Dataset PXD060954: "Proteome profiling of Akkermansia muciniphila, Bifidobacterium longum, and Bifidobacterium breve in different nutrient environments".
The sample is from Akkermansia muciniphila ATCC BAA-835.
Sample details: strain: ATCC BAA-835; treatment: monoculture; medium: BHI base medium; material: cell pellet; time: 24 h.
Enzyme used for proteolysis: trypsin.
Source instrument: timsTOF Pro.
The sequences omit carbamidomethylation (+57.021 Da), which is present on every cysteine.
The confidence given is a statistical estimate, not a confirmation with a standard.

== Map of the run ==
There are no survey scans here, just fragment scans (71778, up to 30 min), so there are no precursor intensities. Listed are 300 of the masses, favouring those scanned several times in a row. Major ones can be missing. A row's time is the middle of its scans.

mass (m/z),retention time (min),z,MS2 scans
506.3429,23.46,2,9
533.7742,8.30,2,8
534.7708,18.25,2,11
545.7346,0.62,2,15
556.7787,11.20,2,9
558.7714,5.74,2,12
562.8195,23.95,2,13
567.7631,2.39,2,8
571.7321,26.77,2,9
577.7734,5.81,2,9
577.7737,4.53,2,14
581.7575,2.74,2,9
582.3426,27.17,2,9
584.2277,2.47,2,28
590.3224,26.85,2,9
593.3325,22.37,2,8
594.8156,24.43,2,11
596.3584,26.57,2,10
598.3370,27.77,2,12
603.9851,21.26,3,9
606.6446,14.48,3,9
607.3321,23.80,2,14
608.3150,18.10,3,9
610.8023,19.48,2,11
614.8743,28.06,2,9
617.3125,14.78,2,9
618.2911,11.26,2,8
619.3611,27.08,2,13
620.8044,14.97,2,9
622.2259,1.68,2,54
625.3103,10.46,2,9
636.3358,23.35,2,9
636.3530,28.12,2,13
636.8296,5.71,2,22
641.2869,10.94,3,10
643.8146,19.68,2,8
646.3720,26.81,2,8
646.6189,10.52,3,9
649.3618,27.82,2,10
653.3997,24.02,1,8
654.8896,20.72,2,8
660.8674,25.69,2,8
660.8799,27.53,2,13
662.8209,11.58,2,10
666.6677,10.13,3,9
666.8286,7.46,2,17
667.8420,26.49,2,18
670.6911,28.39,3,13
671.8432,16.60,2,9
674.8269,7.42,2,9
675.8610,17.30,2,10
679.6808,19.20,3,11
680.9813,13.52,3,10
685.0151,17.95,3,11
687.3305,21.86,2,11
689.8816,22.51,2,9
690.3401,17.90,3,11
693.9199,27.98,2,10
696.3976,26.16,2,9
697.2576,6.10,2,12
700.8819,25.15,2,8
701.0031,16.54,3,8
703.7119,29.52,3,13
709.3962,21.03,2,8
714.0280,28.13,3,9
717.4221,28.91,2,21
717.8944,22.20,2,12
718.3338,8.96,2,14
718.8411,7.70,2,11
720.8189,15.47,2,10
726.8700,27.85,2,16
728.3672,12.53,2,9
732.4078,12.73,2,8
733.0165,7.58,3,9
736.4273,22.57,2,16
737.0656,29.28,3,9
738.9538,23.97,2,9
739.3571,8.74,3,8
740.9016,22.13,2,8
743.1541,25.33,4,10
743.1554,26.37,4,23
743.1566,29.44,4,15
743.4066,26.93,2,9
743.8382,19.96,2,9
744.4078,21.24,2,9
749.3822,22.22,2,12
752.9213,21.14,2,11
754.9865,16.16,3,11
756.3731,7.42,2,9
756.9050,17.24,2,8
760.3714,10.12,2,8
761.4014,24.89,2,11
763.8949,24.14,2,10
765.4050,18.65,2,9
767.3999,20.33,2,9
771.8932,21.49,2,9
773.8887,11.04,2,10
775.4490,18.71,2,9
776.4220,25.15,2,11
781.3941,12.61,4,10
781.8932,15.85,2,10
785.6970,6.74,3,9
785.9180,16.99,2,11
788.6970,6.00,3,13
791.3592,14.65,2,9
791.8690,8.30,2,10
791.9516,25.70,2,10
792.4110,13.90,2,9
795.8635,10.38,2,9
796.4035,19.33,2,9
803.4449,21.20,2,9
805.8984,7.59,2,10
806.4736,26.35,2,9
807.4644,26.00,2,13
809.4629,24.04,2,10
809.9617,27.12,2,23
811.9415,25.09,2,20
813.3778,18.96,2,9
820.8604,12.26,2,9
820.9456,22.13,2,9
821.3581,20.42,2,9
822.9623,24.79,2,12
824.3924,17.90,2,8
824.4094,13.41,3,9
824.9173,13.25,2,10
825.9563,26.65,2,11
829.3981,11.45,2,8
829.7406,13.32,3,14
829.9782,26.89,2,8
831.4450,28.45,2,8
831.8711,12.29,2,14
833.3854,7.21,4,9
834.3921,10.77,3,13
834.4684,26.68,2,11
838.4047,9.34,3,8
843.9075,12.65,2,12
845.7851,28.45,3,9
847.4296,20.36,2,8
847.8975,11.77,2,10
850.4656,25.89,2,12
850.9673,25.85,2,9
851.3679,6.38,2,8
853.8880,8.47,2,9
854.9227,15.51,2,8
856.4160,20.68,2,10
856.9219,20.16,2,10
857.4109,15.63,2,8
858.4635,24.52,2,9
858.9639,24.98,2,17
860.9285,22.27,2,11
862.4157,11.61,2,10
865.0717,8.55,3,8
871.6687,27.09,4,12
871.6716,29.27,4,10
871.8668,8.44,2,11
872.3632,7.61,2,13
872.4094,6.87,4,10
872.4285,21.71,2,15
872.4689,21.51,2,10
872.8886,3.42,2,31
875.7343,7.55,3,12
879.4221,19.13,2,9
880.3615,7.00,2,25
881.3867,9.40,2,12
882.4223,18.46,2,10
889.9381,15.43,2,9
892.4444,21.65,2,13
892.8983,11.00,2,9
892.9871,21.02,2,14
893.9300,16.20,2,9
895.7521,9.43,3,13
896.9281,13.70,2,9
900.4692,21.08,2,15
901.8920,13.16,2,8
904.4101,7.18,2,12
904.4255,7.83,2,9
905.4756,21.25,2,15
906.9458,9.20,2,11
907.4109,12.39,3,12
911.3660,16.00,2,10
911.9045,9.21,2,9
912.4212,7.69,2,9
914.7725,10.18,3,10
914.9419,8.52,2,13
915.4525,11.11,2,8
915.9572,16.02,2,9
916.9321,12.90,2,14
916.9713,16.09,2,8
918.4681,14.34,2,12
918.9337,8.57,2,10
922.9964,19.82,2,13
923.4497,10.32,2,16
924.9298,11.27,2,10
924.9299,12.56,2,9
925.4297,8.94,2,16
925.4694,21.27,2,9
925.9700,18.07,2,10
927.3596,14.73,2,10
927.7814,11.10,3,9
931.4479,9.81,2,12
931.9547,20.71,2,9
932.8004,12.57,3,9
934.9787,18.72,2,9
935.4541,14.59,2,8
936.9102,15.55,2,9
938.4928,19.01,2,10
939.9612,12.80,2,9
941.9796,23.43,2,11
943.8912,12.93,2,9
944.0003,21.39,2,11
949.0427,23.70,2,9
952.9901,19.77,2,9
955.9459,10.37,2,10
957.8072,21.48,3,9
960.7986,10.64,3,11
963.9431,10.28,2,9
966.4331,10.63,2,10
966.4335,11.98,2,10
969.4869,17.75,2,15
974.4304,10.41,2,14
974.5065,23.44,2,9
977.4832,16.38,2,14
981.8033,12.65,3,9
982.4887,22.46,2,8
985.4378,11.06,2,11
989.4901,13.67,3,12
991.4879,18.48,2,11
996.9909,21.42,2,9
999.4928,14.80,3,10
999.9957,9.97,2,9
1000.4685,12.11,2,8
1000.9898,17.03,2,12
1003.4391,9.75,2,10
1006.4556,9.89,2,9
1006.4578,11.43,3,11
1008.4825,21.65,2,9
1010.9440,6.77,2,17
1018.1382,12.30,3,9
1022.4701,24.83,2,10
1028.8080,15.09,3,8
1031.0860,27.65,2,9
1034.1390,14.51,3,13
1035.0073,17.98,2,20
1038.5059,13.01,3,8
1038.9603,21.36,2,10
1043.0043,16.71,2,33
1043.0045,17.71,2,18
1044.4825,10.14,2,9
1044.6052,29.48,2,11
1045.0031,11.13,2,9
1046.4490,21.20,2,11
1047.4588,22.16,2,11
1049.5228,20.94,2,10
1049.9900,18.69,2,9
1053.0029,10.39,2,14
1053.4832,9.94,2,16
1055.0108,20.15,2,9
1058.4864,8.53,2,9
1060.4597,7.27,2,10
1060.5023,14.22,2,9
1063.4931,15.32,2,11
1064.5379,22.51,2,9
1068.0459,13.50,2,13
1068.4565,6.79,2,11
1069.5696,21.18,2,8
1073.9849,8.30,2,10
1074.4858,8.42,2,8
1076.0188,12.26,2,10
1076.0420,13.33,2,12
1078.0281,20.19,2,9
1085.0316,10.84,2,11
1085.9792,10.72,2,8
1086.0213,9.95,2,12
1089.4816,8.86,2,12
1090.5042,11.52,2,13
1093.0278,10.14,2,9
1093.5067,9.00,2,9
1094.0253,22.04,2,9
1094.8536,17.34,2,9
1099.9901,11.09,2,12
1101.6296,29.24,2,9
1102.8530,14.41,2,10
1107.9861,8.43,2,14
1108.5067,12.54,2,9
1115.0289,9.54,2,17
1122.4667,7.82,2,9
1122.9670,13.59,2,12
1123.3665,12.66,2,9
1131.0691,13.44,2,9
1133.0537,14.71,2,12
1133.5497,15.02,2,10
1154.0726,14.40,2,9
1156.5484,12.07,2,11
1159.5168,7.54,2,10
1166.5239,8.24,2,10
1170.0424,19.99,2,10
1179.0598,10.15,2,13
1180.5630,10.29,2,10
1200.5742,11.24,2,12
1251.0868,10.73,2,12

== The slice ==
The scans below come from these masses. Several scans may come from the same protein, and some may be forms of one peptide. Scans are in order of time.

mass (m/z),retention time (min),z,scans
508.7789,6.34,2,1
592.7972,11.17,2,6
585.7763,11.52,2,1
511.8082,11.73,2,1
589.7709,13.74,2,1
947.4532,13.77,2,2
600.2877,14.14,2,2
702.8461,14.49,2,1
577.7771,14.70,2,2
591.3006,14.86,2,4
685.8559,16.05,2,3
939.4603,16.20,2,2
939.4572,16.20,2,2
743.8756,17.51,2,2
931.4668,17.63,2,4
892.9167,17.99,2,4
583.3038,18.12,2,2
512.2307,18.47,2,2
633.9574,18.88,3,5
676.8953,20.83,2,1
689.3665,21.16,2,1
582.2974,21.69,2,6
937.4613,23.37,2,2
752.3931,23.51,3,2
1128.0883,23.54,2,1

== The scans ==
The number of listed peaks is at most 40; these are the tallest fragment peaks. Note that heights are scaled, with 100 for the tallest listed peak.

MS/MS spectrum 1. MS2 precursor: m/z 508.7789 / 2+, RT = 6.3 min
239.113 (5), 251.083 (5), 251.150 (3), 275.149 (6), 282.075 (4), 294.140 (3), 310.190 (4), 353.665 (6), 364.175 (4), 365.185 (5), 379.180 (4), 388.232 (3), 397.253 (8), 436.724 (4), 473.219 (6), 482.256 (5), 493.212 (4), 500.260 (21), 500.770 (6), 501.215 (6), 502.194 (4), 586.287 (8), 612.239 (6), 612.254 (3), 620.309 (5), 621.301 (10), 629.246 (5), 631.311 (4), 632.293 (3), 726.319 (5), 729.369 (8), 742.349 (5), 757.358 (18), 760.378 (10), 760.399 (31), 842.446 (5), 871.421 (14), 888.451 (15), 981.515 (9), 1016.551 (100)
Explained peaks:
m/z 397.25: y3 +HLK
m/z 760.40: y6 +AYE
m/z 888.45: y7 +Q
m/z 620.31: b5
m/z 757.36: b6 +H
m/z 379.18: b6²⁺
m/z 871.42: y7-NH3
m/z 310.19: b3-H2O
m/z 500.26: p-NH3²⁺
m/z 1016.55: p
Peptide call: KQAYEHLK
Conf.: 95%
Source protein: 6-phosphofructokinase (Amuc_0210, B2UMA5)

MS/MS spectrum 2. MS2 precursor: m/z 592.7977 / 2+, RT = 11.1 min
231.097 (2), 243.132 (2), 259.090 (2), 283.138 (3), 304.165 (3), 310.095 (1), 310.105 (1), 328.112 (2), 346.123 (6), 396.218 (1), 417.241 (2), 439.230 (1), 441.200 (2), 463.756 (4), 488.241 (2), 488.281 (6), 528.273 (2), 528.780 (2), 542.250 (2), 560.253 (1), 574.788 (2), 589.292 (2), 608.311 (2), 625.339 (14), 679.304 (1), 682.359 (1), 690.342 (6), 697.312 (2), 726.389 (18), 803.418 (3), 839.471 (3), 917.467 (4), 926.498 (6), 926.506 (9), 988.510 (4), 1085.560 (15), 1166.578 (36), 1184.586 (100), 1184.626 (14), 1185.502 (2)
Explained peaks:
m/z 417.24: y3 +ELR
m/z 488.28: y4 +A
m/z 283.14: b3 +NAP
m/z 697.31: b7
m/z 679.30: b7-H2O
m/z 1184.59: p
Peptide call: NAPEEGVAELR
Conf.: 40%
Source protein: Helix-turn-helix domain-containing protein (Amuc_1354, B2UKQ5), if the peptide is right
Probable co-eluting peptide: VPANLTTPESR (2+), giving y5 589.29, y6 690.34, y8 917.47, y9 988.51, y10 1085.56

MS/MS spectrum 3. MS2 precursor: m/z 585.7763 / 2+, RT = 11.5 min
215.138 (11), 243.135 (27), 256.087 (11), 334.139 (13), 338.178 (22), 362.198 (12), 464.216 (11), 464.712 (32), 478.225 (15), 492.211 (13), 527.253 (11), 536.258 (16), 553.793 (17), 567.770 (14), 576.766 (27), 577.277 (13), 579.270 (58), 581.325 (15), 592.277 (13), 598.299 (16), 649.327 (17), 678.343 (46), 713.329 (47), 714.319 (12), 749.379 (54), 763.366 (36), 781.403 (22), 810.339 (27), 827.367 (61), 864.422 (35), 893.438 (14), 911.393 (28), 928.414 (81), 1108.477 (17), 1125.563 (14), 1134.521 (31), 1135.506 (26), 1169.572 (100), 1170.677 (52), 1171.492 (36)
Explained peaks:
m/z 338.18: y2 +YR
m/z 598.30: y4 +M[Oxidation]I
m/z 713.33: y5 +D
m/z 827.37: y6 +N
m/z 928.41: y7 +T
m/z 464.71: y7²⁺
m/z 243.14: b2 +EL
m/z 649.33: y5-CH4SO
m/z 763.37: y6-CH4SO
m/z 810.34: y6-NH3
m/z 864.42: y7-CH4SO
m/z 911.39: y7-NH3
m/z 215.14: a2
m/z 576.77: p-H2O²⁺
Peptide call: ELTNDM[Oxidation]IYR
Conf.: 99%
Source protein: 6-phosphofructokinase (Amuc_0210, B2UMA5)
Probable co-eluting peptide: GTDFAVTDTSR (2+), giving y4 478.23, y5 579.27, y6 678.34, y7 749.38

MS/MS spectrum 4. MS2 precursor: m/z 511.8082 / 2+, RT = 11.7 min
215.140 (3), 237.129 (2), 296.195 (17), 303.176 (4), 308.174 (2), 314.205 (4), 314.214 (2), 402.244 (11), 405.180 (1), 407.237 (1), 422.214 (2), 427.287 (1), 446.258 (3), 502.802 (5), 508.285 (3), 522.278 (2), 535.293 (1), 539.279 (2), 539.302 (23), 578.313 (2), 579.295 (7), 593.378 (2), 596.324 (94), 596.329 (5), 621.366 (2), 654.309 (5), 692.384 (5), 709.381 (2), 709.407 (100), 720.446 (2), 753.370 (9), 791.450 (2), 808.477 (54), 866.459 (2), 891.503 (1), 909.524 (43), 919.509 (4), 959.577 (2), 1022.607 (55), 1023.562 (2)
Explained peaks:
m/z 303.18: y2 +QR
m/z 402.24: y3 +V
m/z 539.30: y4 +H
m/z 596.32: y5 +G
m/z 709.41: y6 +L
m/z 808.48: y7 +V
m/z 909.52: y8 +T
m/z 215.14: b2 +LT
m/z 314.21: b3 +V
m/z 427.29: b4 +L
m/z 621.37: b6 +GH
m/z 720.45: b7 +V
m/z 522.28: y4-NH3
m/z 579.30: y5-NH3
m/z 692.38: y6-NH3
m/z 791.45: y7-NH3
m/z 891.50: y8-H2O
m/z 446.26: y8-H2O²⁺
m/z 296.20: b3-H2O
m/z 593.38: a6
m/z 502.80: p-H2O²⁺
m/z 1022.61: p
m/z 407.24: int. VLGH
m/z 422.21: int. GHVQ
Peptide call: LTVLGHVQR
Conf.: 99%
Source protein: 6-phosphofructokinase (Amuc_0210, B2UMA5)

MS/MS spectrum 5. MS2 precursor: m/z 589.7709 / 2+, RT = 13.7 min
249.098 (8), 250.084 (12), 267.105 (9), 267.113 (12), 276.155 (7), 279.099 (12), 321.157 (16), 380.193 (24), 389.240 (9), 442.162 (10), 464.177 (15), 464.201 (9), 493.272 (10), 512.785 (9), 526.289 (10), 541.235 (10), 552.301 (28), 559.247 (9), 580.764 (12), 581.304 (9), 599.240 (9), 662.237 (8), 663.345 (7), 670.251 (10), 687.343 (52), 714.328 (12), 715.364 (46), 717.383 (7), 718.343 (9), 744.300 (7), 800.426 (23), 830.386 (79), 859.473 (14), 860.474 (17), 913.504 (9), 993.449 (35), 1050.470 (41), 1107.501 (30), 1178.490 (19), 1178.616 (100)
Explained peaks:
m/z 276.16: y2 +EK
m/z 389.24: y3 +L
m/z 552.30: y4 +Y
m/z 715.36: y5 +Y
m/z 830.39: y6 +D
m/z 993.45: y7 +Y
m/z 1050.47: y8 +G
m/z 1107.50: y9 +G
m/z 464.18: b5
m/z 580.76: p-H2O²⁺
m/z 442.16: int. YDY
Peptide call: AGGYDYYLEK
Conf.: 99%
Source protein: ABC transporter related (Amuc_0996, B2UQT9)

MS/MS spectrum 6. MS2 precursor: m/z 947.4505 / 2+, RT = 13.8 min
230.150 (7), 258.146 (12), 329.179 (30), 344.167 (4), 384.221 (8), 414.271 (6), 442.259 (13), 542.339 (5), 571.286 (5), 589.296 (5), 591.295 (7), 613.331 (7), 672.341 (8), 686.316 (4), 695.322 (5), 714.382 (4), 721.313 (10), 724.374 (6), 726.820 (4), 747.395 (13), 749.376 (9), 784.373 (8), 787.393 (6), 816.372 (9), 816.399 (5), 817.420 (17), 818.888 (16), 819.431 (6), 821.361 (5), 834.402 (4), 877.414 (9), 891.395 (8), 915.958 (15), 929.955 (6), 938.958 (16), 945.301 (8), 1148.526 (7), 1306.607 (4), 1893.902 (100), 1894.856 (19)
Explained peaks:
m/z 542.34: y5
m/z 817.42: y8 +AGM[Oxidation]
m/z 726.82: y15²⁺
m/z 818.89: y17²⁺ +AI
m/z 258.15: b3 +SGI
m/z 329.18: b4 +A
m/z 442.26: b5 +I
m/z 589.30: b6 +M[Oxidation]
m/z 834.40: b9 +TSG
m/z 1148.53: b13
m/z 571.29: b6-H2O
m/z 672.34: b7-H2O
m/z 816.40: b9-H2O
m/z 230.15: a3
m/z 414.27: a5
m/z 938.96: p-NH3²⁺
m/z 1893.90: p
Peptide call: SGIAIM[Oxidation]TSGGDAAGM[Oxidation]NPAIK
Conf.: 90%
Source protein: 6-phosphofructokinase (Amuc_0210, B2UMA5)

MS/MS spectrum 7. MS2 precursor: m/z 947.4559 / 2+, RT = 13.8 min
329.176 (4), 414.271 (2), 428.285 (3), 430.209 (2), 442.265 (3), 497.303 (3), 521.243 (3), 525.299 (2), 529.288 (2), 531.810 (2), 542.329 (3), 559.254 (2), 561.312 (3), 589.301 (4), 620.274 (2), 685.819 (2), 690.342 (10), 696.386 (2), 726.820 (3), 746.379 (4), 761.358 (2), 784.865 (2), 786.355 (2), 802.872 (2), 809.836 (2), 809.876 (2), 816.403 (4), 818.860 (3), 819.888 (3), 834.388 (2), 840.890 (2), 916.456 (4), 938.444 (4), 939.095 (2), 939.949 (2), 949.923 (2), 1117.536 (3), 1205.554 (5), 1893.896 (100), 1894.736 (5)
The same precursor as scan 6 and at about the same time. Shared peaks include that scan's b4, b5, b6, b9, y5 and y15²⁺.
Explained peaks:
m/z 428.29: y4
m/z 542.33: y5 +N
m/z 746.38: y7 +GM[Oxidation]
m/z 1117.54: y12
m/z 726.82: y15²⁺ +M[Oxidation]TS
m/z 329.18: b4
m/z 442.27: b5 +I
m/z 589.30: b6 +M[Oxidation]
m/z 690.34: b7 +T
m/z 834.39: b9 +SG
m/z 1205.55: b14
m/z 525.30: y5-NH3
m/z 809.88: y17-H2O²⁺
m/z 816.40: b9-H2O
m/z 414.27: a5
m/z 938.44: p-H2O²⁺
m/z 1893.90: p
Peptide call: SGIAIM[Oxidation]TSGGDAAGM[Oxidation]NPAIK
Conf.: 99%
Source protein: 6-phosphofructokinase (Amuc_0210, B2UMA5)

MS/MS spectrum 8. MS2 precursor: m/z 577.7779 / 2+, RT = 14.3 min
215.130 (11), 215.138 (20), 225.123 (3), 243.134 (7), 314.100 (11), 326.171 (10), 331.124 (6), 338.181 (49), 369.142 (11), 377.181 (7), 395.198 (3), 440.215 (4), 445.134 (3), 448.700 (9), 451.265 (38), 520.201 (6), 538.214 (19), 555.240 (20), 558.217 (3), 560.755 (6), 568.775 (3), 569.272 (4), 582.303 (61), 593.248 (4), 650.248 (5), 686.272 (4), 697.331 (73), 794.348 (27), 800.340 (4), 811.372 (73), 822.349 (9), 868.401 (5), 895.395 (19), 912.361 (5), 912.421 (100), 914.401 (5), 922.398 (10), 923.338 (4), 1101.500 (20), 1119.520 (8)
Relative to scan 3, this peptide measures about 16.00 Da lighter. Recurring here: that scan's b2 and y2. Moved by the same mass: that scan's y4 to 582.30, y5 to 697.33, y6 to 811.37, y7 to 912.42.
Explained peaks:
m/z 338.18: y2 +YR
m/z 451.27: y3 +I
m/z 582.30: y4 +M
m/z 697.33: y5 +D
m/z 811.37: y6 +N
m/z 912.42: y7 +T
m/z 243.13: b2 +EL
m/z 794.35: y6-NH3
m/z 895.40: y7-NH3
m/z 225.12: b2-H2O
m/z 326.17: b3-H2O
m/z 440.22: b4-H2O
m/z 555.24: b5-H2O
m/z 686.27: b6-H2O
m/z 800.34: b7-NH3
m/z 215.14: a2
m/z 568.78: p-H2O²⁺
m/z 331.12: int. TND
m/z 569.27: p-H2O²⁺ M+1
Peptide call: ELTNDMIYR
Conf.: 99%
Source protein: 6-phosphofructokinase (Amuc_0210, B2UMA5)

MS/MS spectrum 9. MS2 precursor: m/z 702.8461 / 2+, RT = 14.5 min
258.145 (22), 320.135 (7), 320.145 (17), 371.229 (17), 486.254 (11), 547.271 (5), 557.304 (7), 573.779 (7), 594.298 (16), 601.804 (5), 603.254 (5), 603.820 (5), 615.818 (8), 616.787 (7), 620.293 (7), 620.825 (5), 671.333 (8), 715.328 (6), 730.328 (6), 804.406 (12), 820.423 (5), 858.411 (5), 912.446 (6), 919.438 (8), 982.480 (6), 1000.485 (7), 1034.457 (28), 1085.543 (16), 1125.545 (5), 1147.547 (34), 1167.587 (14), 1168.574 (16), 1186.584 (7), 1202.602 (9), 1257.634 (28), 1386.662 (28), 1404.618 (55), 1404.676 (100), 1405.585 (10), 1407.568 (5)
Explained peaks:
m/z 320.15: y3 +TAE
m/z 547.27: y6 +GGI
m/z 804.41: y8 +EK
m/z 919.44: y9 +D
m/z 1034.46: y10 +D
m/z 1147.55: y11 +L
m/z 258.15: b3 +SGI
m/z 371.23: b4 +L
m/z 486.25: b5 +D
m/z 730.33: b7 +DE
m/z 858.41: b8 +K
m/z 1085.54: b11 +GGI
m/z 1186.58: b12 +T
m/z 1257.63: b13 +A
m/z 1168.57: b12-H2O
m/z 1404.68: p
Peptide call: SGILDDEKGGITAE
Conf.: 99%
Source protein: ABC transporter related (Amuc_0996, B2UQT9)

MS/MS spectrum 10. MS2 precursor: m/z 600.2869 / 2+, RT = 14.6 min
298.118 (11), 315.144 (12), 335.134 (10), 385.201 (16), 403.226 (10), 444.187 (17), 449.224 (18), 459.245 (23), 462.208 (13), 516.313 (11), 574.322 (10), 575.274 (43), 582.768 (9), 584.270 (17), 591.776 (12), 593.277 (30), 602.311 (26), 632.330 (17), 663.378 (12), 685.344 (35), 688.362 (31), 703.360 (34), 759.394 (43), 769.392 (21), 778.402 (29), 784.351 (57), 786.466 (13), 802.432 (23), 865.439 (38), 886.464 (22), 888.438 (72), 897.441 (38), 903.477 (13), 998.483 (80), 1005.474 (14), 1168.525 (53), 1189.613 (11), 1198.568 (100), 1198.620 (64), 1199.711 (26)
Explained peaks:
m/z 403.23: y3 +QQK
m/z 516.31: y4 +L
m/z 663.38: y5 +F
m/z 778.40: y6 +D
m/z 865.44: y7 +S
m/z 335.13: b3 +GNY
m/z 591.78: p-NH3²⁺
Peptide call: GNYSDFLQQK
Conf.: 90%
Source protein: ABC transporter related (Amuc_0996, B2UQT9)

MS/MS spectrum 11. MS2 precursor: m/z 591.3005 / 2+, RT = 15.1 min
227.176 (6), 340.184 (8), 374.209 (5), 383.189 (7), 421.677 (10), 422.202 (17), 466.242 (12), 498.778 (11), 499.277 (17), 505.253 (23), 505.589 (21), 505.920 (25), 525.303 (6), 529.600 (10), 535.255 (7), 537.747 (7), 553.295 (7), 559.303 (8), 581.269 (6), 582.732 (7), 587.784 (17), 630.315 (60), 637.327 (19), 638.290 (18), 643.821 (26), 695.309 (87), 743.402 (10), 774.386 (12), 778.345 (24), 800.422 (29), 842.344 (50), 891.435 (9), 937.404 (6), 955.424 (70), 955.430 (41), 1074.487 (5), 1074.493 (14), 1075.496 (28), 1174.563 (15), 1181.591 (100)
Explained peaks:
m/z 466.24: y4
m/z 581.27: y5 +D
m/z 638.29: y6 +G
m/z 695.31: y7 +G
m/z 842.34: y8 +M[Oxidation]
m/z 421.68: y8²⁺
m/z 955.43: y9 +I
m/z 227.18: b2 +LI
m/z 778.35: y8-CH4SO
m/z 891.44: y9-CH4SO
m/z 559.30: p-CH4SO²⁺
m/z 374.21: int. IIM[Oxidation]
Peptide call: LIIM[Oxidation]GGDGSFR
Conf.: 99%
Source protein: 6-phosphofructokinase (Amuc_0210, B2UMA5)

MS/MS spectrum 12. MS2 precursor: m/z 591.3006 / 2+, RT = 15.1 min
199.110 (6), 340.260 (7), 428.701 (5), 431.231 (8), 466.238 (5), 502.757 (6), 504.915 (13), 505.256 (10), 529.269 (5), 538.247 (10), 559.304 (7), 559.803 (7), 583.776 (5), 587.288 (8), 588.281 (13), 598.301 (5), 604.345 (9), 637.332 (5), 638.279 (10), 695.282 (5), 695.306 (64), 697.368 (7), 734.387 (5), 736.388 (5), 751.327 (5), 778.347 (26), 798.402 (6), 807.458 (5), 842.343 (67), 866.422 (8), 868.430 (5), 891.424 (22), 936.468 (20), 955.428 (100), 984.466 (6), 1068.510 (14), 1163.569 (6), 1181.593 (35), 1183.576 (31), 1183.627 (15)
Same precursor as scan 11 and at about the same time. Recurring here: that scan's y4, y6, y7, y8 and y9.
Explained peaks:
m/z 466.24: y4
m/z 638.28: y6 +GD
m/z 695.31: y7 +G
m/z 842.34: y8 +M[Oxidation]
m/z 955.43: y9 +I
m/z 1068.51: y10 +I
m/z 340.26: b3 +LII
m/z 778.35: y8-CH4SO
m/z 891.42: y9-CH4SO
m/z 559.30: p-CH4SO²⁺
m/z 1181.59: p
m/z 431.23: int. IIM[Oxidation]G
m/z 559.80: p-CH4SO²⁺ M+1
Peptide call: LIIM[Oxidation]GGDGSFR
Conf.: 99%
Source protein: 6-phosphofructokinase (Amuc_0210, B2UMA5)

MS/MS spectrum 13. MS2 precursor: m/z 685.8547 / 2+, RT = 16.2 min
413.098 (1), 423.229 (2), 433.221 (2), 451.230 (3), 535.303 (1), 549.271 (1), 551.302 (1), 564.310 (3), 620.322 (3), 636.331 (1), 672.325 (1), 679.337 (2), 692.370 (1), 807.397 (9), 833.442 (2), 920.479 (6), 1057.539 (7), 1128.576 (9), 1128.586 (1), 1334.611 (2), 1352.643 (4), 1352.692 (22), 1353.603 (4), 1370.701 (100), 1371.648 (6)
Explained peaks:
m/z 679.34: y5
m/z 807.40: y6 +Q
m/z 920.48: y7 +I
m/z 1057.54: y8 +H
m/z 1128.58: y9 +A
m/z 451.23: b4
m/z 564.31: b5 +I
m/z 692.37: b6 +Q
m/z 433.22: b4-H2O
m/z 1370.70: p
Peptide call: EIAHIQEFIDR
Conf.: 99%
Source protein: ABC transporter related (Amuc_0996, B2UQT9)

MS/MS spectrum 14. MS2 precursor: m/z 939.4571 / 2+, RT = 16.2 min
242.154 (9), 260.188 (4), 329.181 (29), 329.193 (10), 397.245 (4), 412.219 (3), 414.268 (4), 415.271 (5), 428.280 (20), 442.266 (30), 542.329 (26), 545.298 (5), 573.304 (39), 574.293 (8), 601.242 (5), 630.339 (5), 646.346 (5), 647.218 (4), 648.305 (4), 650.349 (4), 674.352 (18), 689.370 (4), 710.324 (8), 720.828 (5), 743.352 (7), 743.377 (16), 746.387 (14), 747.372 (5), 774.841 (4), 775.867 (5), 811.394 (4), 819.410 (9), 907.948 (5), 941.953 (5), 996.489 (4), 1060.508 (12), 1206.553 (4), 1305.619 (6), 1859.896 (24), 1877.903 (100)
Relative to scan 6, this peptide measures about 15.99 Da lighter. Recurring here: that scan's b4, b5 and y5. Shifted by that mass: scan 6's b6 to 573.30.
Explained peaks:
m/z 542.33: y5
m/z 689.37: y6 +M[Oxidation]
m/z 746.39: y7 +G
m/z 1060.51: y11
m/z 1305.62: y14 +TSG
m/z 329.18: b4
m/z 442.27: b5 +I
m/z 573.30: b6 +M
m/z 674.35: b7 +T
m/z 743.38: b8-H2O
m/z 414.27: a5
m/z 1877.90: p
Peptide call: SGIAIMTSGGDAAGM[Oxidation]NPAIK
Conf.: 90%
Source protein: 6-phosphofructokinase (Amuc_0210, B2UMA5)

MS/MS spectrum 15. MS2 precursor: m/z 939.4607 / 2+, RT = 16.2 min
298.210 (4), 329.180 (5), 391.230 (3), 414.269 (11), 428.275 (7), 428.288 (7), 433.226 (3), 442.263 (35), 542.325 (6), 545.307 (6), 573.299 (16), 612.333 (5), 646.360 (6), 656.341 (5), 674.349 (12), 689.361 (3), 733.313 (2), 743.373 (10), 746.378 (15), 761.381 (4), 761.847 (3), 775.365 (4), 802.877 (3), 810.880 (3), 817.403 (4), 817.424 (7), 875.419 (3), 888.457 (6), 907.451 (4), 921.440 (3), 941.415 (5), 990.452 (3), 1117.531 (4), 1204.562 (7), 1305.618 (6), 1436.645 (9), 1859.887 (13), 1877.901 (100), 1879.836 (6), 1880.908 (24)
Same precursor as scan 14 and at about the same time. The peaks in common include scan 14's b4, b5, b6, b7, y5, y6, y7 and y14.
Explained peaks:
m/z 428.29: y4
m/z 542.33: y5 +N
m/z 689.36: y6 +M[Oxidation]
m/z 746.38: y7 +G
m/z 817.42: y8 +A
m/z 888.46: y9 +A
m/z 1117.53: y12 +GGD
m/z 1204.56: y13 +S
m/z 1305.62: y14 +T
m/z 1436.65: y15 +M
m/z 775.37: y16²⁺ +I
m/z 810.88: y17²⁺ +A
m/z 329.18: b4
m/z 442.26: b5 +I
m/z 573.30: b6 +M
m/z 674.35: b7 +T
m/z 761.38: b8 +S
m/z 875.42: b10 +GG
m/z 990.45: b11 +D
m/z 656.34: b7-H2O
m/z 743.37: b8-H2O
m/z 414.27: a5
m/z 545.31: a6
m/z 646.36: a7
m/z 907.45: p-CH4SO²⁺
m/z 1877.90: p
m/z 298.21: int. IAI
Peptide call: SGIAIMTSGGDAAGM[Oxidation]NPAIK
Conf.: 99%
Source protein: 6-phosphofructokinase (Amuc_0210, B2UMA5)

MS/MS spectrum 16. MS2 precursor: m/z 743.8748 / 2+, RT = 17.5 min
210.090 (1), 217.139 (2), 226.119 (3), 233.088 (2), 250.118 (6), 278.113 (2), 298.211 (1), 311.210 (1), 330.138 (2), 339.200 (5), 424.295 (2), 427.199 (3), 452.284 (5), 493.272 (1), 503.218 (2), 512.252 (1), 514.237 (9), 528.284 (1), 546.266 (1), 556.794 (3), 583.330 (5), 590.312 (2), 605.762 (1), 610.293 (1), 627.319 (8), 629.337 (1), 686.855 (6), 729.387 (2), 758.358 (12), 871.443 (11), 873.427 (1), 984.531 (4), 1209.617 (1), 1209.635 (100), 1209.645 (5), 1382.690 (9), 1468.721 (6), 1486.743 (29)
Explained peaks:
m/z 427.20: y3 +HDR
m/z 514.24: y4 +S
m/z 627.32: y5 +I
m/z 758.36: y6 +M
m/z 871.44: y7 +L
m/z 984.53: y8 +I
m/z 528.28: y9²⁺ +A
m/z 556.79: y10²⁺ +G
m/z 1209.65: y11 +P
m/z 686.86: y12²⁺ +Y
m/z 278.11: b2 +NY
m/z 503.22: b5 +PGA
m/z 729.39: b7 +IL
m/z 610.29: y5-NH3
m/z 590.31: b11-H2O²⁺
m/z 250.12: a2
m/z 1486.74: p
m/z 226.12: int. PGA
m/z 298.21: int. AIL
m/z 339.20: int. PGAI
m/z 452.28: int. PGAIL
m/z 583.33: int. PGAILM
Peptide call: NYPGAILMISHDR
Conf.: 99%
Source protein: ABC transporter related (Amuc_0996, B2UQT9)

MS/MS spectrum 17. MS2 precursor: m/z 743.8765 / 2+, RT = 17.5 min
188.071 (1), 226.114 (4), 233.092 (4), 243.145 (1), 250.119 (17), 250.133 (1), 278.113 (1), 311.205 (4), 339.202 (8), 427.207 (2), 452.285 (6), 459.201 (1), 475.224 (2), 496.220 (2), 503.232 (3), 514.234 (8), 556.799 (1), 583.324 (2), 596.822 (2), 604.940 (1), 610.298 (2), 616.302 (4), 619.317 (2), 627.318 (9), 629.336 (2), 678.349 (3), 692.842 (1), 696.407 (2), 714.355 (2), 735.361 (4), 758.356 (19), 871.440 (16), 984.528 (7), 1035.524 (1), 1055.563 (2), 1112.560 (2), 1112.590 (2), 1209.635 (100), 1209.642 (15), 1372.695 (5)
The same precursor as scan 16 and at about the same time. Recurring here: scan 16's y3, y4, y5, y6, y7, y8, y10²⁺ and y11.
Explained peaks:
m/z 427.21: y3 +HDR
m/z 514.23: y4 +S
m/z 627.32: y5 +I
m/z 758.36: y6 +M
m/z 871.44: y7 +L
m/z 984.53: y8 +I
m/z 1055.56: y9 +A
m/z 1112.59: y10 +G
m/z 556.80: y10²⁺
m/z 1209.64: y11 +P
m/z 1372.70: y12 +Y
m/z 278.11: b2 +NY
m/z 503.23: b5 +PGA
m/z 616.30: b6 +I
m/z 496.22: y4-H2O
m/z 610.30: y5-NH3
m/z 596.82: y11-NH3²⁺
m/z 678.35: y12-NH3²⁺
m/z 250.12: a2
m/z 735.36: p-NH3²⁺
m/z 339.20: int. PGAI
m/z 452.29: int. PGAIL
m/z 583.32: int. PGAILM
Peptide call: NYPGAILMISHDR
Conf.: 99%
Source protein: ABC transporter related (Amuc_0996, B2UQT9)

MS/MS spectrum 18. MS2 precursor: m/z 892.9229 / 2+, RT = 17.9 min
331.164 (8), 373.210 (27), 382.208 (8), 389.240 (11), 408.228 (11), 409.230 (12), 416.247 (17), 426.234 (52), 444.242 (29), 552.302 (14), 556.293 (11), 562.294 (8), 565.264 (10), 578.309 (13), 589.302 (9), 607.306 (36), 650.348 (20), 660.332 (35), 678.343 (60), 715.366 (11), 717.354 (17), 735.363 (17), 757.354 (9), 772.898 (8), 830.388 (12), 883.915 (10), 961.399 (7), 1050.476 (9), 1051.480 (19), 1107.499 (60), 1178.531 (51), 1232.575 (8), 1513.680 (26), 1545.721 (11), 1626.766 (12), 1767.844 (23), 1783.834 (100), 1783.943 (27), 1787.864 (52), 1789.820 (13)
Relative to scan 5, the neutral mass is about 606.30 Da heavier. The peaks in common include scan 5's y3, y4, y5, y6, y8 and y9.
Explained peaks:
m/z 389.24: y3 +LEK
m/z 552.30: y4 +Y
m/z 715.37: y5 +Y
m/z 830.39: y6 +D
m/z 1050.48: y8 +GY
m/z 1107.50: y9 +G
m/z 1178.53: y10 +A
m/z 1513.68: y13 +TAY
m/z 757.35: y13²⁺
m/z 1626.77: y14 +I
m/z 373.21: b4
m/z 444.24: b5 +A
m/z 607.31: b6 +Y
m/z 678.34: b7 +A
m/z 735.36: b8 +G
m/z 426.23: b5-H2O
m/z 589.30: b6-H2O
m/z 660.33: b7-H2O
m/z 717.35: b8-H2O
m/z 416.25: a5
m/z 650.35: a7
m/z 883.92: p-H2O²⁺
Peptide call: GTITAYAGGYDYYLEK
Conf.: 99%
Source protein: ABC transporter related (Amuc_0996, B2UQT9)

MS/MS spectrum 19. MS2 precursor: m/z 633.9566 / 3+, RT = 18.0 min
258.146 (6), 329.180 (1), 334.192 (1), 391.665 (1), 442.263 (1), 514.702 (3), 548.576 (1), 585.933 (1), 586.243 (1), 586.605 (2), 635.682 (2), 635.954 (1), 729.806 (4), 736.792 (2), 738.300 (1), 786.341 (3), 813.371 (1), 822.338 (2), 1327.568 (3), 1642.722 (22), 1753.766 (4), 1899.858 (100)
Explained peaks:
m/z 1327.57: y14
m/z 729.81: y15²⁺ +M
m/z 786.34: y16²⁺ +I
m/z 1642.72: y17 +A
m/z 258.15: b3 +SGI
m/z 329.18: b4 +A
m/z 442.26: b5 +I
m/z 1753.77: b19
m/z 1899.86: p
Peptide call: SGIAIMTSGGDAAGMNPAIK plus a calcium ion in place of two protons (+37.947 Da), site not determined
Conf.: 40%
Source protein: 6-phosphofructokinase (Amuc_0210, B2UMA5), if the peptide is right

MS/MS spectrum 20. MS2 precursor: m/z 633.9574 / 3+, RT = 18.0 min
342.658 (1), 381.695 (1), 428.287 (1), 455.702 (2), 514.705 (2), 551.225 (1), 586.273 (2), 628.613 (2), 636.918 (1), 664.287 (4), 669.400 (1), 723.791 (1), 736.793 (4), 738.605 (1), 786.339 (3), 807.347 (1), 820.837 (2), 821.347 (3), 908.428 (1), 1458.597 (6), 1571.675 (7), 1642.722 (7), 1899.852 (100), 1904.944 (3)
Explained peaks:
m/z 428.29: y4
m/z 664.29: y14²⁺
m/z 1458.60: y15 +M
m/z 1571.68: y16 +I
m/z 786.34: y16²⁺
m/z 1642.72: y17 +A
m/z 1899.85: p
Peptide call: SGIAIMTSGGDAAGMNPAIK with a calcium ion in place of two protons (+37.947 Da) (unlocalised)
Conf.: 40%
Source protein: 6-phosphofructokinase (Amuc_0210, B2UMA5), if the peptide is right

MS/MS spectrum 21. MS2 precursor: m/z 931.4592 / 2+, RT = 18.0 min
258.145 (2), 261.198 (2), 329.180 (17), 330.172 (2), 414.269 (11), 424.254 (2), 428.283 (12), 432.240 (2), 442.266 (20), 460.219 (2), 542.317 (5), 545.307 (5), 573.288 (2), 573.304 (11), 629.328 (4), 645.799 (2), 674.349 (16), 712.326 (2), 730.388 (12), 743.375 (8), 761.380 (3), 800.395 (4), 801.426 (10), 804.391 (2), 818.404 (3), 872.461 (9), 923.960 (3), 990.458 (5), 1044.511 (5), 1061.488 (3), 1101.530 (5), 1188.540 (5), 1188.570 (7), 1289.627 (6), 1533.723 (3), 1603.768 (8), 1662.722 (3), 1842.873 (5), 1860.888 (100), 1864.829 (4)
Relative to scan 14, this peptide measures about 16.00 Da lighter. Shared peaks include scan 14's b4, b5, b6 and b7. Moved by the same mass: that scan's y7 to 730.39, y11 to 1044.51, y14 to 1289.63.
Explained peaks:
m/z 428.28: y4
m/z 730.39: y7 +GMN
m/z 801.43: y8 +A
m/z 872.46: y9 +A
m/z 1044.51: y11 +GD
m/z 1101.53: y12 +G
m/z 1188.57: y13 +S
m/z 1289.63: y14 +T
m/z 1533.72: y16 +IM
m/z 258.15: b3 +SGI
m/z 329.18: b4 +A
m/z 442.27: b5 +I
m/z 573.30: b6 +M
m/z 674.35: b7 +T
m/z 761.38: b8 +S
m/z 818.40: b9 +G
m/z 990.46: b11 +GD
m/z 1061.49: b12 +A
m/z 424.25: b5-H2O
m/z 743.38: b8-H2O
m/z 800.40: b9-H2O
m/z 414.27: a5
m/z 545.31: a6
Peptide call: SGIAIMTSGGDAAGMNPAIK
Conf.: 99%
Source protein: 6-phosphofructokinase (Amuc_0210, B2UMA5)

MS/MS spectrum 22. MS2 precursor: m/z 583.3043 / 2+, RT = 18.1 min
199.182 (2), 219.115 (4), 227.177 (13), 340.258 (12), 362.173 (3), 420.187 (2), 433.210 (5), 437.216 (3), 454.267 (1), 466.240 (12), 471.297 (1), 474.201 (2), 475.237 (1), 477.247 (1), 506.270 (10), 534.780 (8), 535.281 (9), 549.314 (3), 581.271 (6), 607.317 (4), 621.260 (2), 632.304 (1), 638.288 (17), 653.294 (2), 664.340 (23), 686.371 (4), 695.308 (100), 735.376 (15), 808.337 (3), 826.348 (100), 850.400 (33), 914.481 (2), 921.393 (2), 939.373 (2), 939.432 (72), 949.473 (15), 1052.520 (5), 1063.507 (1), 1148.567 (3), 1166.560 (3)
Against scan 11, the neutral mass is about 15.99 Da lighter. The peaks in common include scan 11's b2, y4, y5, y6 and y7. Moved by the same mass: scan 11's y8 to 826.35, y9 to 939.43.
Explained peaks:
m/z 466.24: y4
m/z 581.27: y5 +D
m/z 638.29: y6 +G
m/z 695.31: y7 +G
m/z 826.35: y8 +M
m/z 939.43: y9 +I
m/z 1052.52: y10 +I
m/z 227.18: b2 +LI
m/z 340.26: b3 +I
m/z 471.30: b4 +M
m/z 621.26: y6-NH3
m/z 808.34: y8-H2O
m/z 199.18: a2
Peptide call: LIIMGGDGSFR
Conf.: 99%
Source protein: 6-phosphofructokinase (Amuc_0210, B2UMA5)

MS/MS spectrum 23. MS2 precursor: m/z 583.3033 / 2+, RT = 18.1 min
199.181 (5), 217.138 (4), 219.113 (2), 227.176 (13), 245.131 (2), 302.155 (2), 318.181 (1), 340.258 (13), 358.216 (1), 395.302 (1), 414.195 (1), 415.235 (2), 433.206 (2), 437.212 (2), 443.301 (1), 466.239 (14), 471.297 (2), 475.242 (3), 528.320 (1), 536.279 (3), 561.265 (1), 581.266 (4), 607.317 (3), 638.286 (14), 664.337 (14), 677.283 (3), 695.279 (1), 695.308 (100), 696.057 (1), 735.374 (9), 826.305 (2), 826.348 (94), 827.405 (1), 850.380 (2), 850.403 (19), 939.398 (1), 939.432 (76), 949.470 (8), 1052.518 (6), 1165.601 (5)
Same precursor as scan 22 and at about the same time. Recurring here: that scan's b4, y4, y5, y6, y7, y8, y9 and y10.
Explained peaks:
m/z 466.24: y4
m/z 581.27: y5 +D
m/z 638.29: y6 +G
m/z 695.31: y7 +G
m/z 826.35: y8 +M
m/z 939.43: y9 +I
m/z 1052.52: y10 +I
m/z 227.18: b2 +LI
m/z 340.26: b3 +I
m/z 471.30: b4 +M
m/z 528.32: b5 +G
m/z 199.18: a2
m/z 443.30: a4
m/z 1165.60: p
m/z 217.14: int. IM-CO
m/z 245.13: int. IM
m/z 302.16: int. IMG
m/z 358.22: int. IIM
m/z 415.24: int. IIMG
Peptide call: LIIMGGDGSFR
Conf.: 99%
Source protein: 6-phosphofructokinase (Amuc_0210, B2UMA5)

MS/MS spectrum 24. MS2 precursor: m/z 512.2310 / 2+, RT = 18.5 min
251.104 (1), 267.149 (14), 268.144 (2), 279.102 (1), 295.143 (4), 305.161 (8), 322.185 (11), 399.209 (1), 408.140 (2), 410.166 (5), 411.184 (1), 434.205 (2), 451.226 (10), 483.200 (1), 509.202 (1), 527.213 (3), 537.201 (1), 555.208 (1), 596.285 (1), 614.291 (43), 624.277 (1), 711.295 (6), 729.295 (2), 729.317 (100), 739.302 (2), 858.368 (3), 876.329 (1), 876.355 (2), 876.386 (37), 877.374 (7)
Explained peaks:
m/z 322.19: y2 +FR
m/z 451.23: y3 +E
m/z 614.29: y4 +Y
m/z 729.32: y5 +D
m/z 876.39: y6 +F
m/z 295.14: b2 +FF
m/z 410.17: b3 +D
m/z 305.16: y2-NH3
m/z 434.21: y3-NH3
m/z 596.29: y4-H2O
m/z 858.37: y6-H2O
m/z 267.15: a2
m/z 408.14: int. DYE
m/z 555.21: int. FDYE
Peptide call: FFDYEFR
Conf.: 99%
Source protein: 6-phosphofructokinase (Amuc_0210, B2UMA5)

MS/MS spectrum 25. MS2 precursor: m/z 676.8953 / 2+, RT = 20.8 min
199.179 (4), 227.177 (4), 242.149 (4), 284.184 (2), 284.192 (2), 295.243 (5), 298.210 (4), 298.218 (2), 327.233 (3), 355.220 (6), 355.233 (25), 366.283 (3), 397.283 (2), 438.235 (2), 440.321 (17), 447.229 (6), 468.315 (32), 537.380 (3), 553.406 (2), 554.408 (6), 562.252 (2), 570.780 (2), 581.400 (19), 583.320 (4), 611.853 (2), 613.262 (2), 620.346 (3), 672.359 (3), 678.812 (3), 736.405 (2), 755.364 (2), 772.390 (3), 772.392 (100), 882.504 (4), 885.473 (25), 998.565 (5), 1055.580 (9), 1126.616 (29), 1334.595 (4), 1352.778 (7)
Explained peaks:
m/z 447.23: y4
m/z 562.25: y5 +D
m/z 772.39: y7 +PI
m/z 885.47: y8 +I
m/z 998.57: y9 +I
m/z 1055.58: y10 +G
m/z 1126.62: y11 +A
m/z 620.35: y12²⁺ +L
m/z 227.18: b2 +IL
m/z 298.21: b3 +A
m/z 355.23: b4 +G
m/z 468.32: b5 +I
m/z 581.40: b6 +I
m/z 755.36: y7-NH3
m/z 199.18: a2
m/z 440.32: a5
m/z 553.41: a6
m/z 1352.78: p
m/z 242.15: int. LAG
Peptide call: ILAGIIPIDSGQR
Conf.: 99%
Source protein: ABC transporter related (Amuc_0996, B2UQT9)

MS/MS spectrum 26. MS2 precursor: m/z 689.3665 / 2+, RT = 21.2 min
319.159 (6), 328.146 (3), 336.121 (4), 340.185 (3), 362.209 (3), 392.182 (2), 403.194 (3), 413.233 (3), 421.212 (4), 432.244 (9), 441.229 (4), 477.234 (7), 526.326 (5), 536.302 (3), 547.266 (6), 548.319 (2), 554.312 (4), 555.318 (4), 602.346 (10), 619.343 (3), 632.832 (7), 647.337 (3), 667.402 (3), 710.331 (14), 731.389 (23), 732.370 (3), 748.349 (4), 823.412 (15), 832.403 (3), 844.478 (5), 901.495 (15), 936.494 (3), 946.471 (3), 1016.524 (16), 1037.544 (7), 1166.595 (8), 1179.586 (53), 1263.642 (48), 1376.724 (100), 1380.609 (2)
Explained peaks:
m/z 319.16: y3 +DGK
m/z 432.24: y4 +I
m/z 602.35: y6 +GL
m/z 731.39: y7 +E
m/z 844.48: y8 +L
m/z 901.50: y9 +G
m/z 1016.52: y10 +D
m/z 1179.59: y11 +Y
m/z 362.21: b3 +VVY
m/z 477.23: b4 +D
m/z 647.34: b6 +GL
m/z 619.34: a6
Peptide call: VVYDGLEGLIDGK
Conf.: 95%
Source protein: 6-phosphofructokinase (Amuc_0210, B2UMA5)

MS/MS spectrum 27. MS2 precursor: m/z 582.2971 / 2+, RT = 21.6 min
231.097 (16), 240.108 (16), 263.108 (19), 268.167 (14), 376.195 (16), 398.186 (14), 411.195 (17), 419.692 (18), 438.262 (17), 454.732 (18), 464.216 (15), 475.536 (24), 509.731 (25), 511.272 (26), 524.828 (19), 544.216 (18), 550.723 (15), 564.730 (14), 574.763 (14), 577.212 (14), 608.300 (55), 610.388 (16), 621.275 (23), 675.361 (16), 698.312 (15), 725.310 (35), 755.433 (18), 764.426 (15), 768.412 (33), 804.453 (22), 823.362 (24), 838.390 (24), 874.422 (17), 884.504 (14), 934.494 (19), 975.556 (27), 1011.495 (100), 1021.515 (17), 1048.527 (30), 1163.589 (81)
Explained peaks: nothing assigned
Peptide call: not identified

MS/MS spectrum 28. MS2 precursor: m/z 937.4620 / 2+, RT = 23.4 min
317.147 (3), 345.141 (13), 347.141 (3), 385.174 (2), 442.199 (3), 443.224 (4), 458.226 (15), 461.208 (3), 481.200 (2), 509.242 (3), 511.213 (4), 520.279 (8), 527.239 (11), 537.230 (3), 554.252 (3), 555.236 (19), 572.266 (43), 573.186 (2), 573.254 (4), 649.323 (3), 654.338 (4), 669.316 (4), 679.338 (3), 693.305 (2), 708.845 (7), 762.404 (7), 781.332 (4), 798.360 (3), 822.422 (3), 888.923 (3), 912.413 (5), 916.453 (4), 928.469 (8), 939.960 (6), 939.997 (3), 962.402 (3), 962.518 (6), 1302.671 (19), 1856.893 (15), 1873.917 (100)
Explained peaks:
m/z 520.28: y4
m/z 649.32: y5 +E
m/z 762.40: y6 +L
m/z 962.52: y8 +TV
m/z 1302.67: y11 +PEN
m/z 708.85: y12²⁺ +N
m/z 822.42: y14²⁺ +NL
m/z 345.14: b3 +TEN
m/z 458.23: b4 +L
m/z 572.27: b5 +N
m/z 669.32: b6 +P
m/z 798.36: b7 +E
m/z 912.41: b8 +N
m/z 554.25: b5-H2O
m/z 555.24: b5-NH3
m/z 781.33: b7-NH3
m/z 317.15: a3
m/z 928.47: p-H2O²⁺
m/z 1873.92: p
Peptide call: TENLNPENTVLEEIMK
Conf.: 99%
Source protein: ABC transporter related (Amuc_0996, B2UQT9)

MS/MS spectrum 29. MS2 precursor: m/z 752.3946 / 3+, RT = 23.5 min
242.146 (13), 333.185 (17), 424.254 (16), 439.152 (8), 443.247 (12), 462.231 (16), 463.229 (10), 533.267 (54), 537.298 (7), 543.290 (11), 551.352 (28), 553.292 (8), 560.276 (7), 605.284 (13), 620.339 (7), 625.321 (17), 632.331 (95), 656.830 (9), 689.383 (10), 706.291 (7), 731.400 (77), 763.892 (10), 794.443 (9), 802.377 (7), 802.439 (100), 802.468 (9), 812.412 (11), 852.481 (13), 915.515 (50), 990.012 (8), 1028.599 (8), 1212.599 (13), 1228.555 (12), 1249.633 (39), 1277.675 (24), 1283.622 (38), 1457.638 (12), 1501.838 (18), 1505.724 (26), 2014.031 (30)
Explained peaks:
m/z 333.19: y3 +GTR
m/z 462.23: y4 +E
m/z 533.27: y5 +A
m/z 632.33: y6 +V
m/z 731.40: y7 +V
m/z 802.44: y8 +A
m/z 915.52: y9 +I
m/z 1028.60: y10 +I
m/z 2014.03: y19
m/z 242.15: b2 +LQ
m/z 551.35: b5 +PVI
m/z 794.44: b7 +NE
m/z 424.25: int. PVIN
m/z 553.29: int. PVINE
Peptide call: LQPVINEEGSCIIAVVAEGTR
Conf.: 99%
Source protein: 6-phosphofructokinase (Amuc_0210, B2UMA5)

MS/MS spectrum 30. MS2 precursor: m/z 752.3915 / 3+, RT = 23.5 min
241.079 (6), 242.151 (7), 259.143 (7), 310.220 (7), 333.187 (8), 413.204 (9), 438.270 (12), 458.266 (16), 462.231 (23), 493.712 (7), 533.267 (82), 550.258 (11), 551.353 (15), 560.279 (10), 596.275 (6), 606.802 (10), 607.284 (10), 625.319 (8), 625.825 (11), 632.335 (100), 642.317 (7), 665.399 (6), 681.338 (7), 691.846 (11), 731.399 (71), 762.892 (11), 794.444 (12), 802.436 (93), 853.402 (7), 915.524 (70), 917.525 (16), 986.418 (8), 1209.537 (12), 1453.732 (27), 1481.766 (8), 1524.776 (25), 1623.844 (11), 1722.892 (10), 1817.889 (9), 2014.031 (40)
Same precursor as scan 29 and at about the same time. Shared peaks include scan 29's y3, y4, y5, y6, y7, y8, y9 and y19.
Explained peaks:
m/z 333.19: y3 +GTR
m/z 462.23: y4 +E
m/z 533.27: y5 +A
m/z 632.34: y6 +V
m/z 731.40: y7 +V
m/z 802.44: y8 +A
m/z 915.52: y9 +I
m/z 458.27: y9²⁺
m/z 1817.89: y17
m/z 2014.03: y19 +PV
m/z 242.15: b2 +LQ
m/z 438.27: b4 +PV
m/z 551.35: b5 +I
m/z 665.40: b6 +N
m/z 794.44: b7 +E
m/z 1453.73: b13
m/z 1524.78: b14 +A
m/z 1623.84: b15 +V
m/z 1722.89: b16 +V
m/z 259.14: y2-NH3
m/z 1209.54: b11-H2O
Peptide call: LQPVINEEGSCIIAVVAEGTR
Conf.: 99%
Source protein: 6-phosphofructokinase (Amuc_0210, B2UMA5)

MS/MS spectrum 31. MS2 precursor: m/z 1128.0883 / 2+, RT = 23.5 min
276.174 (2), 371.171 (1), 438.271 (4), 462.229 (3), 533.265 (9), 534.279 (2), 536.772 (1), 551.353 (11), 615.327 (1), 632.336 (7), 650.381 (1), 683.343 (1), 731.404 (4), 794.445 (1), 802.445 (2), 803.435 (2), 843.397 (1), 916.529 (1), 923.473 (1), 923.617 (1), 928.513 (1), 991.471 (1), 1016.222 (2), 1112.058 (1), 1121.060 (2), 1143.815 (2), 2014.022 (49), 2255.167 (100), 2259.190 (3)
The same neutral mass as scan 29, at another charge and at about the same time. Recurring here: scan 29's b5, b7, y4, y5, y6, y7, y8 and y19.
Explained peaks:
m/z 462.23: y4
m/z 533.27: y5 +A
m/z 632.34: y6 +V
m/z 731.40: y7 +V
m/z 802.45: y8 +A
m/z 2014.02: y19
m/z 438.27: b4
m/z 551.35: b5 +I
m/z 794.45: b7 +NE
m/z 923.47: b8 +E
m/z 2255.17: p
Peptide call: LQPVINEEGSCIIAVVAEGTR
Conf.: 99%
Source protein: 6-phosphofructokinase (Amuc_0210, B2UMA5)

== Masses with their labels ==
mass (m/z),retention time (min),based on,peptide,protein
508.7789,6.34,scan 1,KQAYEHLK,6-phosphofructokinase (B2UMA5)
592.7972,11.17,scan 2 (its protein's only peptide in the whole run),NAPEEGVAELR (only a guess),"Helix-turn-helix domain-containing protein (B2UKQ5), if the peptide is right (rests on one peptide)"
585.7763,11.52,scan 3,ELTNDM[Oxidation]IYR,6-phosphofructokinase (B2UMA5)
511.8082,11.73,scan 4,LTVLGHVQR,6-phosphofructokinase (B2UMA5)
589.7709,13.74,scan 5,AGGYDYYLEK,ABC transporter related (B2UQT9)
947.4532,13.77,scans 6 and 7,SGIAIM[Oxidation]TSGGDAAGM[Oxidation]NPAIK,6-phosphofructokinase (B2UMA5)
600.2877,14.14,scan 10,GNYSDFLQQK,ABC transporter related (B2UQT9)
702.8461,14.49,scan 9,SGILDDEKGGITAE,ABC transporter related (B2UQT9)
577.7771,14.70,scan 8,ELTNDMIYR,6-phosphofructokinase (B2UMA5)
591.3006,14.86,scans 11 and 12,LIIM[Oxidation]GGDGSFR,6-phosphofructokinase (B2UMA5)
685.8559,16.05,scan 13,EIAHIQEFIDR,ABC transporter related (B2UQT9)
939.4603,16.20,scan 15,SGIAIMTSGGDAAGM[Oxidation]NPAIK,6-phosphofructokinase (B2UMA5)
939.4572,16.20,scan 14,SGIAIMTSGGDAAGM[Oxidation]NPAIK,6-phosphofructokinase (B2UMA5)
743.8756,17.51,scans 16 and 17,NYPGAILMISHDR,ABC transporter related (B2UQT9)
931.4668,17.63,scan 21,SGIAIMTSGGDAAGMNPAIK,6-phosphofructokinase (B2UMA5)
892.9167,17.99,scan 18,GTITAYAGGYDYYLEK,ABC transporter related (B2UQT9)
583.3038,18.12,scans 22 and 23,LIIMGGDGSFR,6-phosphofructokinase (B2UMA5)
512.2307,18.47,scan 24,FFDYEFR,6-phosphofructokinase (B2UMA5)
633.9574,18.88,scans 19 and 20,"SGIAIMTSGGDAAGMNPAIK plus a calcium ion in place of two protons (+37.947 Da), site not determined (only a guess)","6-phosphofructokinase (B2UMA5), if the peptide is right"
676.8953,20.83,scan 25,ILAGIIPIDSGQR,ABC transporter related (B2UQT9)
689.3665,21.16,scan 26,VVYDGLEGLIDGK,6-phosphofructokinase (B2UMA5)
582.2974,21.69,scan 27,no label,-
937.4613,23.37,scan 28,TENLNPENTVLEEIMK,ABC transporter related (B2UQT9)
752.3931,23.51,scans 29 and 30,LQPVINEEGSCIIAVVAEGTR,6-phosphofructokinase (B2UMA5)
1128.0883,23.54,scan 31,LQPVINEEGSCIIAVVAEGTR,6-phosphofructokinase (B2UMA5)

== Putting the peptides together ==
- Scans 1, 3, 4, 6, 7, 8, 11, 12, 14, 15, 21, 22, 23, 24, 26, 29, 30 and 31: 8 peptides of 6-phosphofructokinase (Amuc_0210, B2UMA5). These scans cover residues 2-21, 36-48, 55-63, 76-90, 97-107, 206-226 and 245-253 of its 320 residues. Scans 19 and 20 may belong here too.
- Scans 5, 9, 10, 13, 16, 17, 18, 25 and 28: 8 peptides of ABC transporter related (Amuc_0996, B2UQT9). These scans cover residues 197-209, 232-241, 258-268, 361-373, 389-404 and 507-536 of its 536 residues.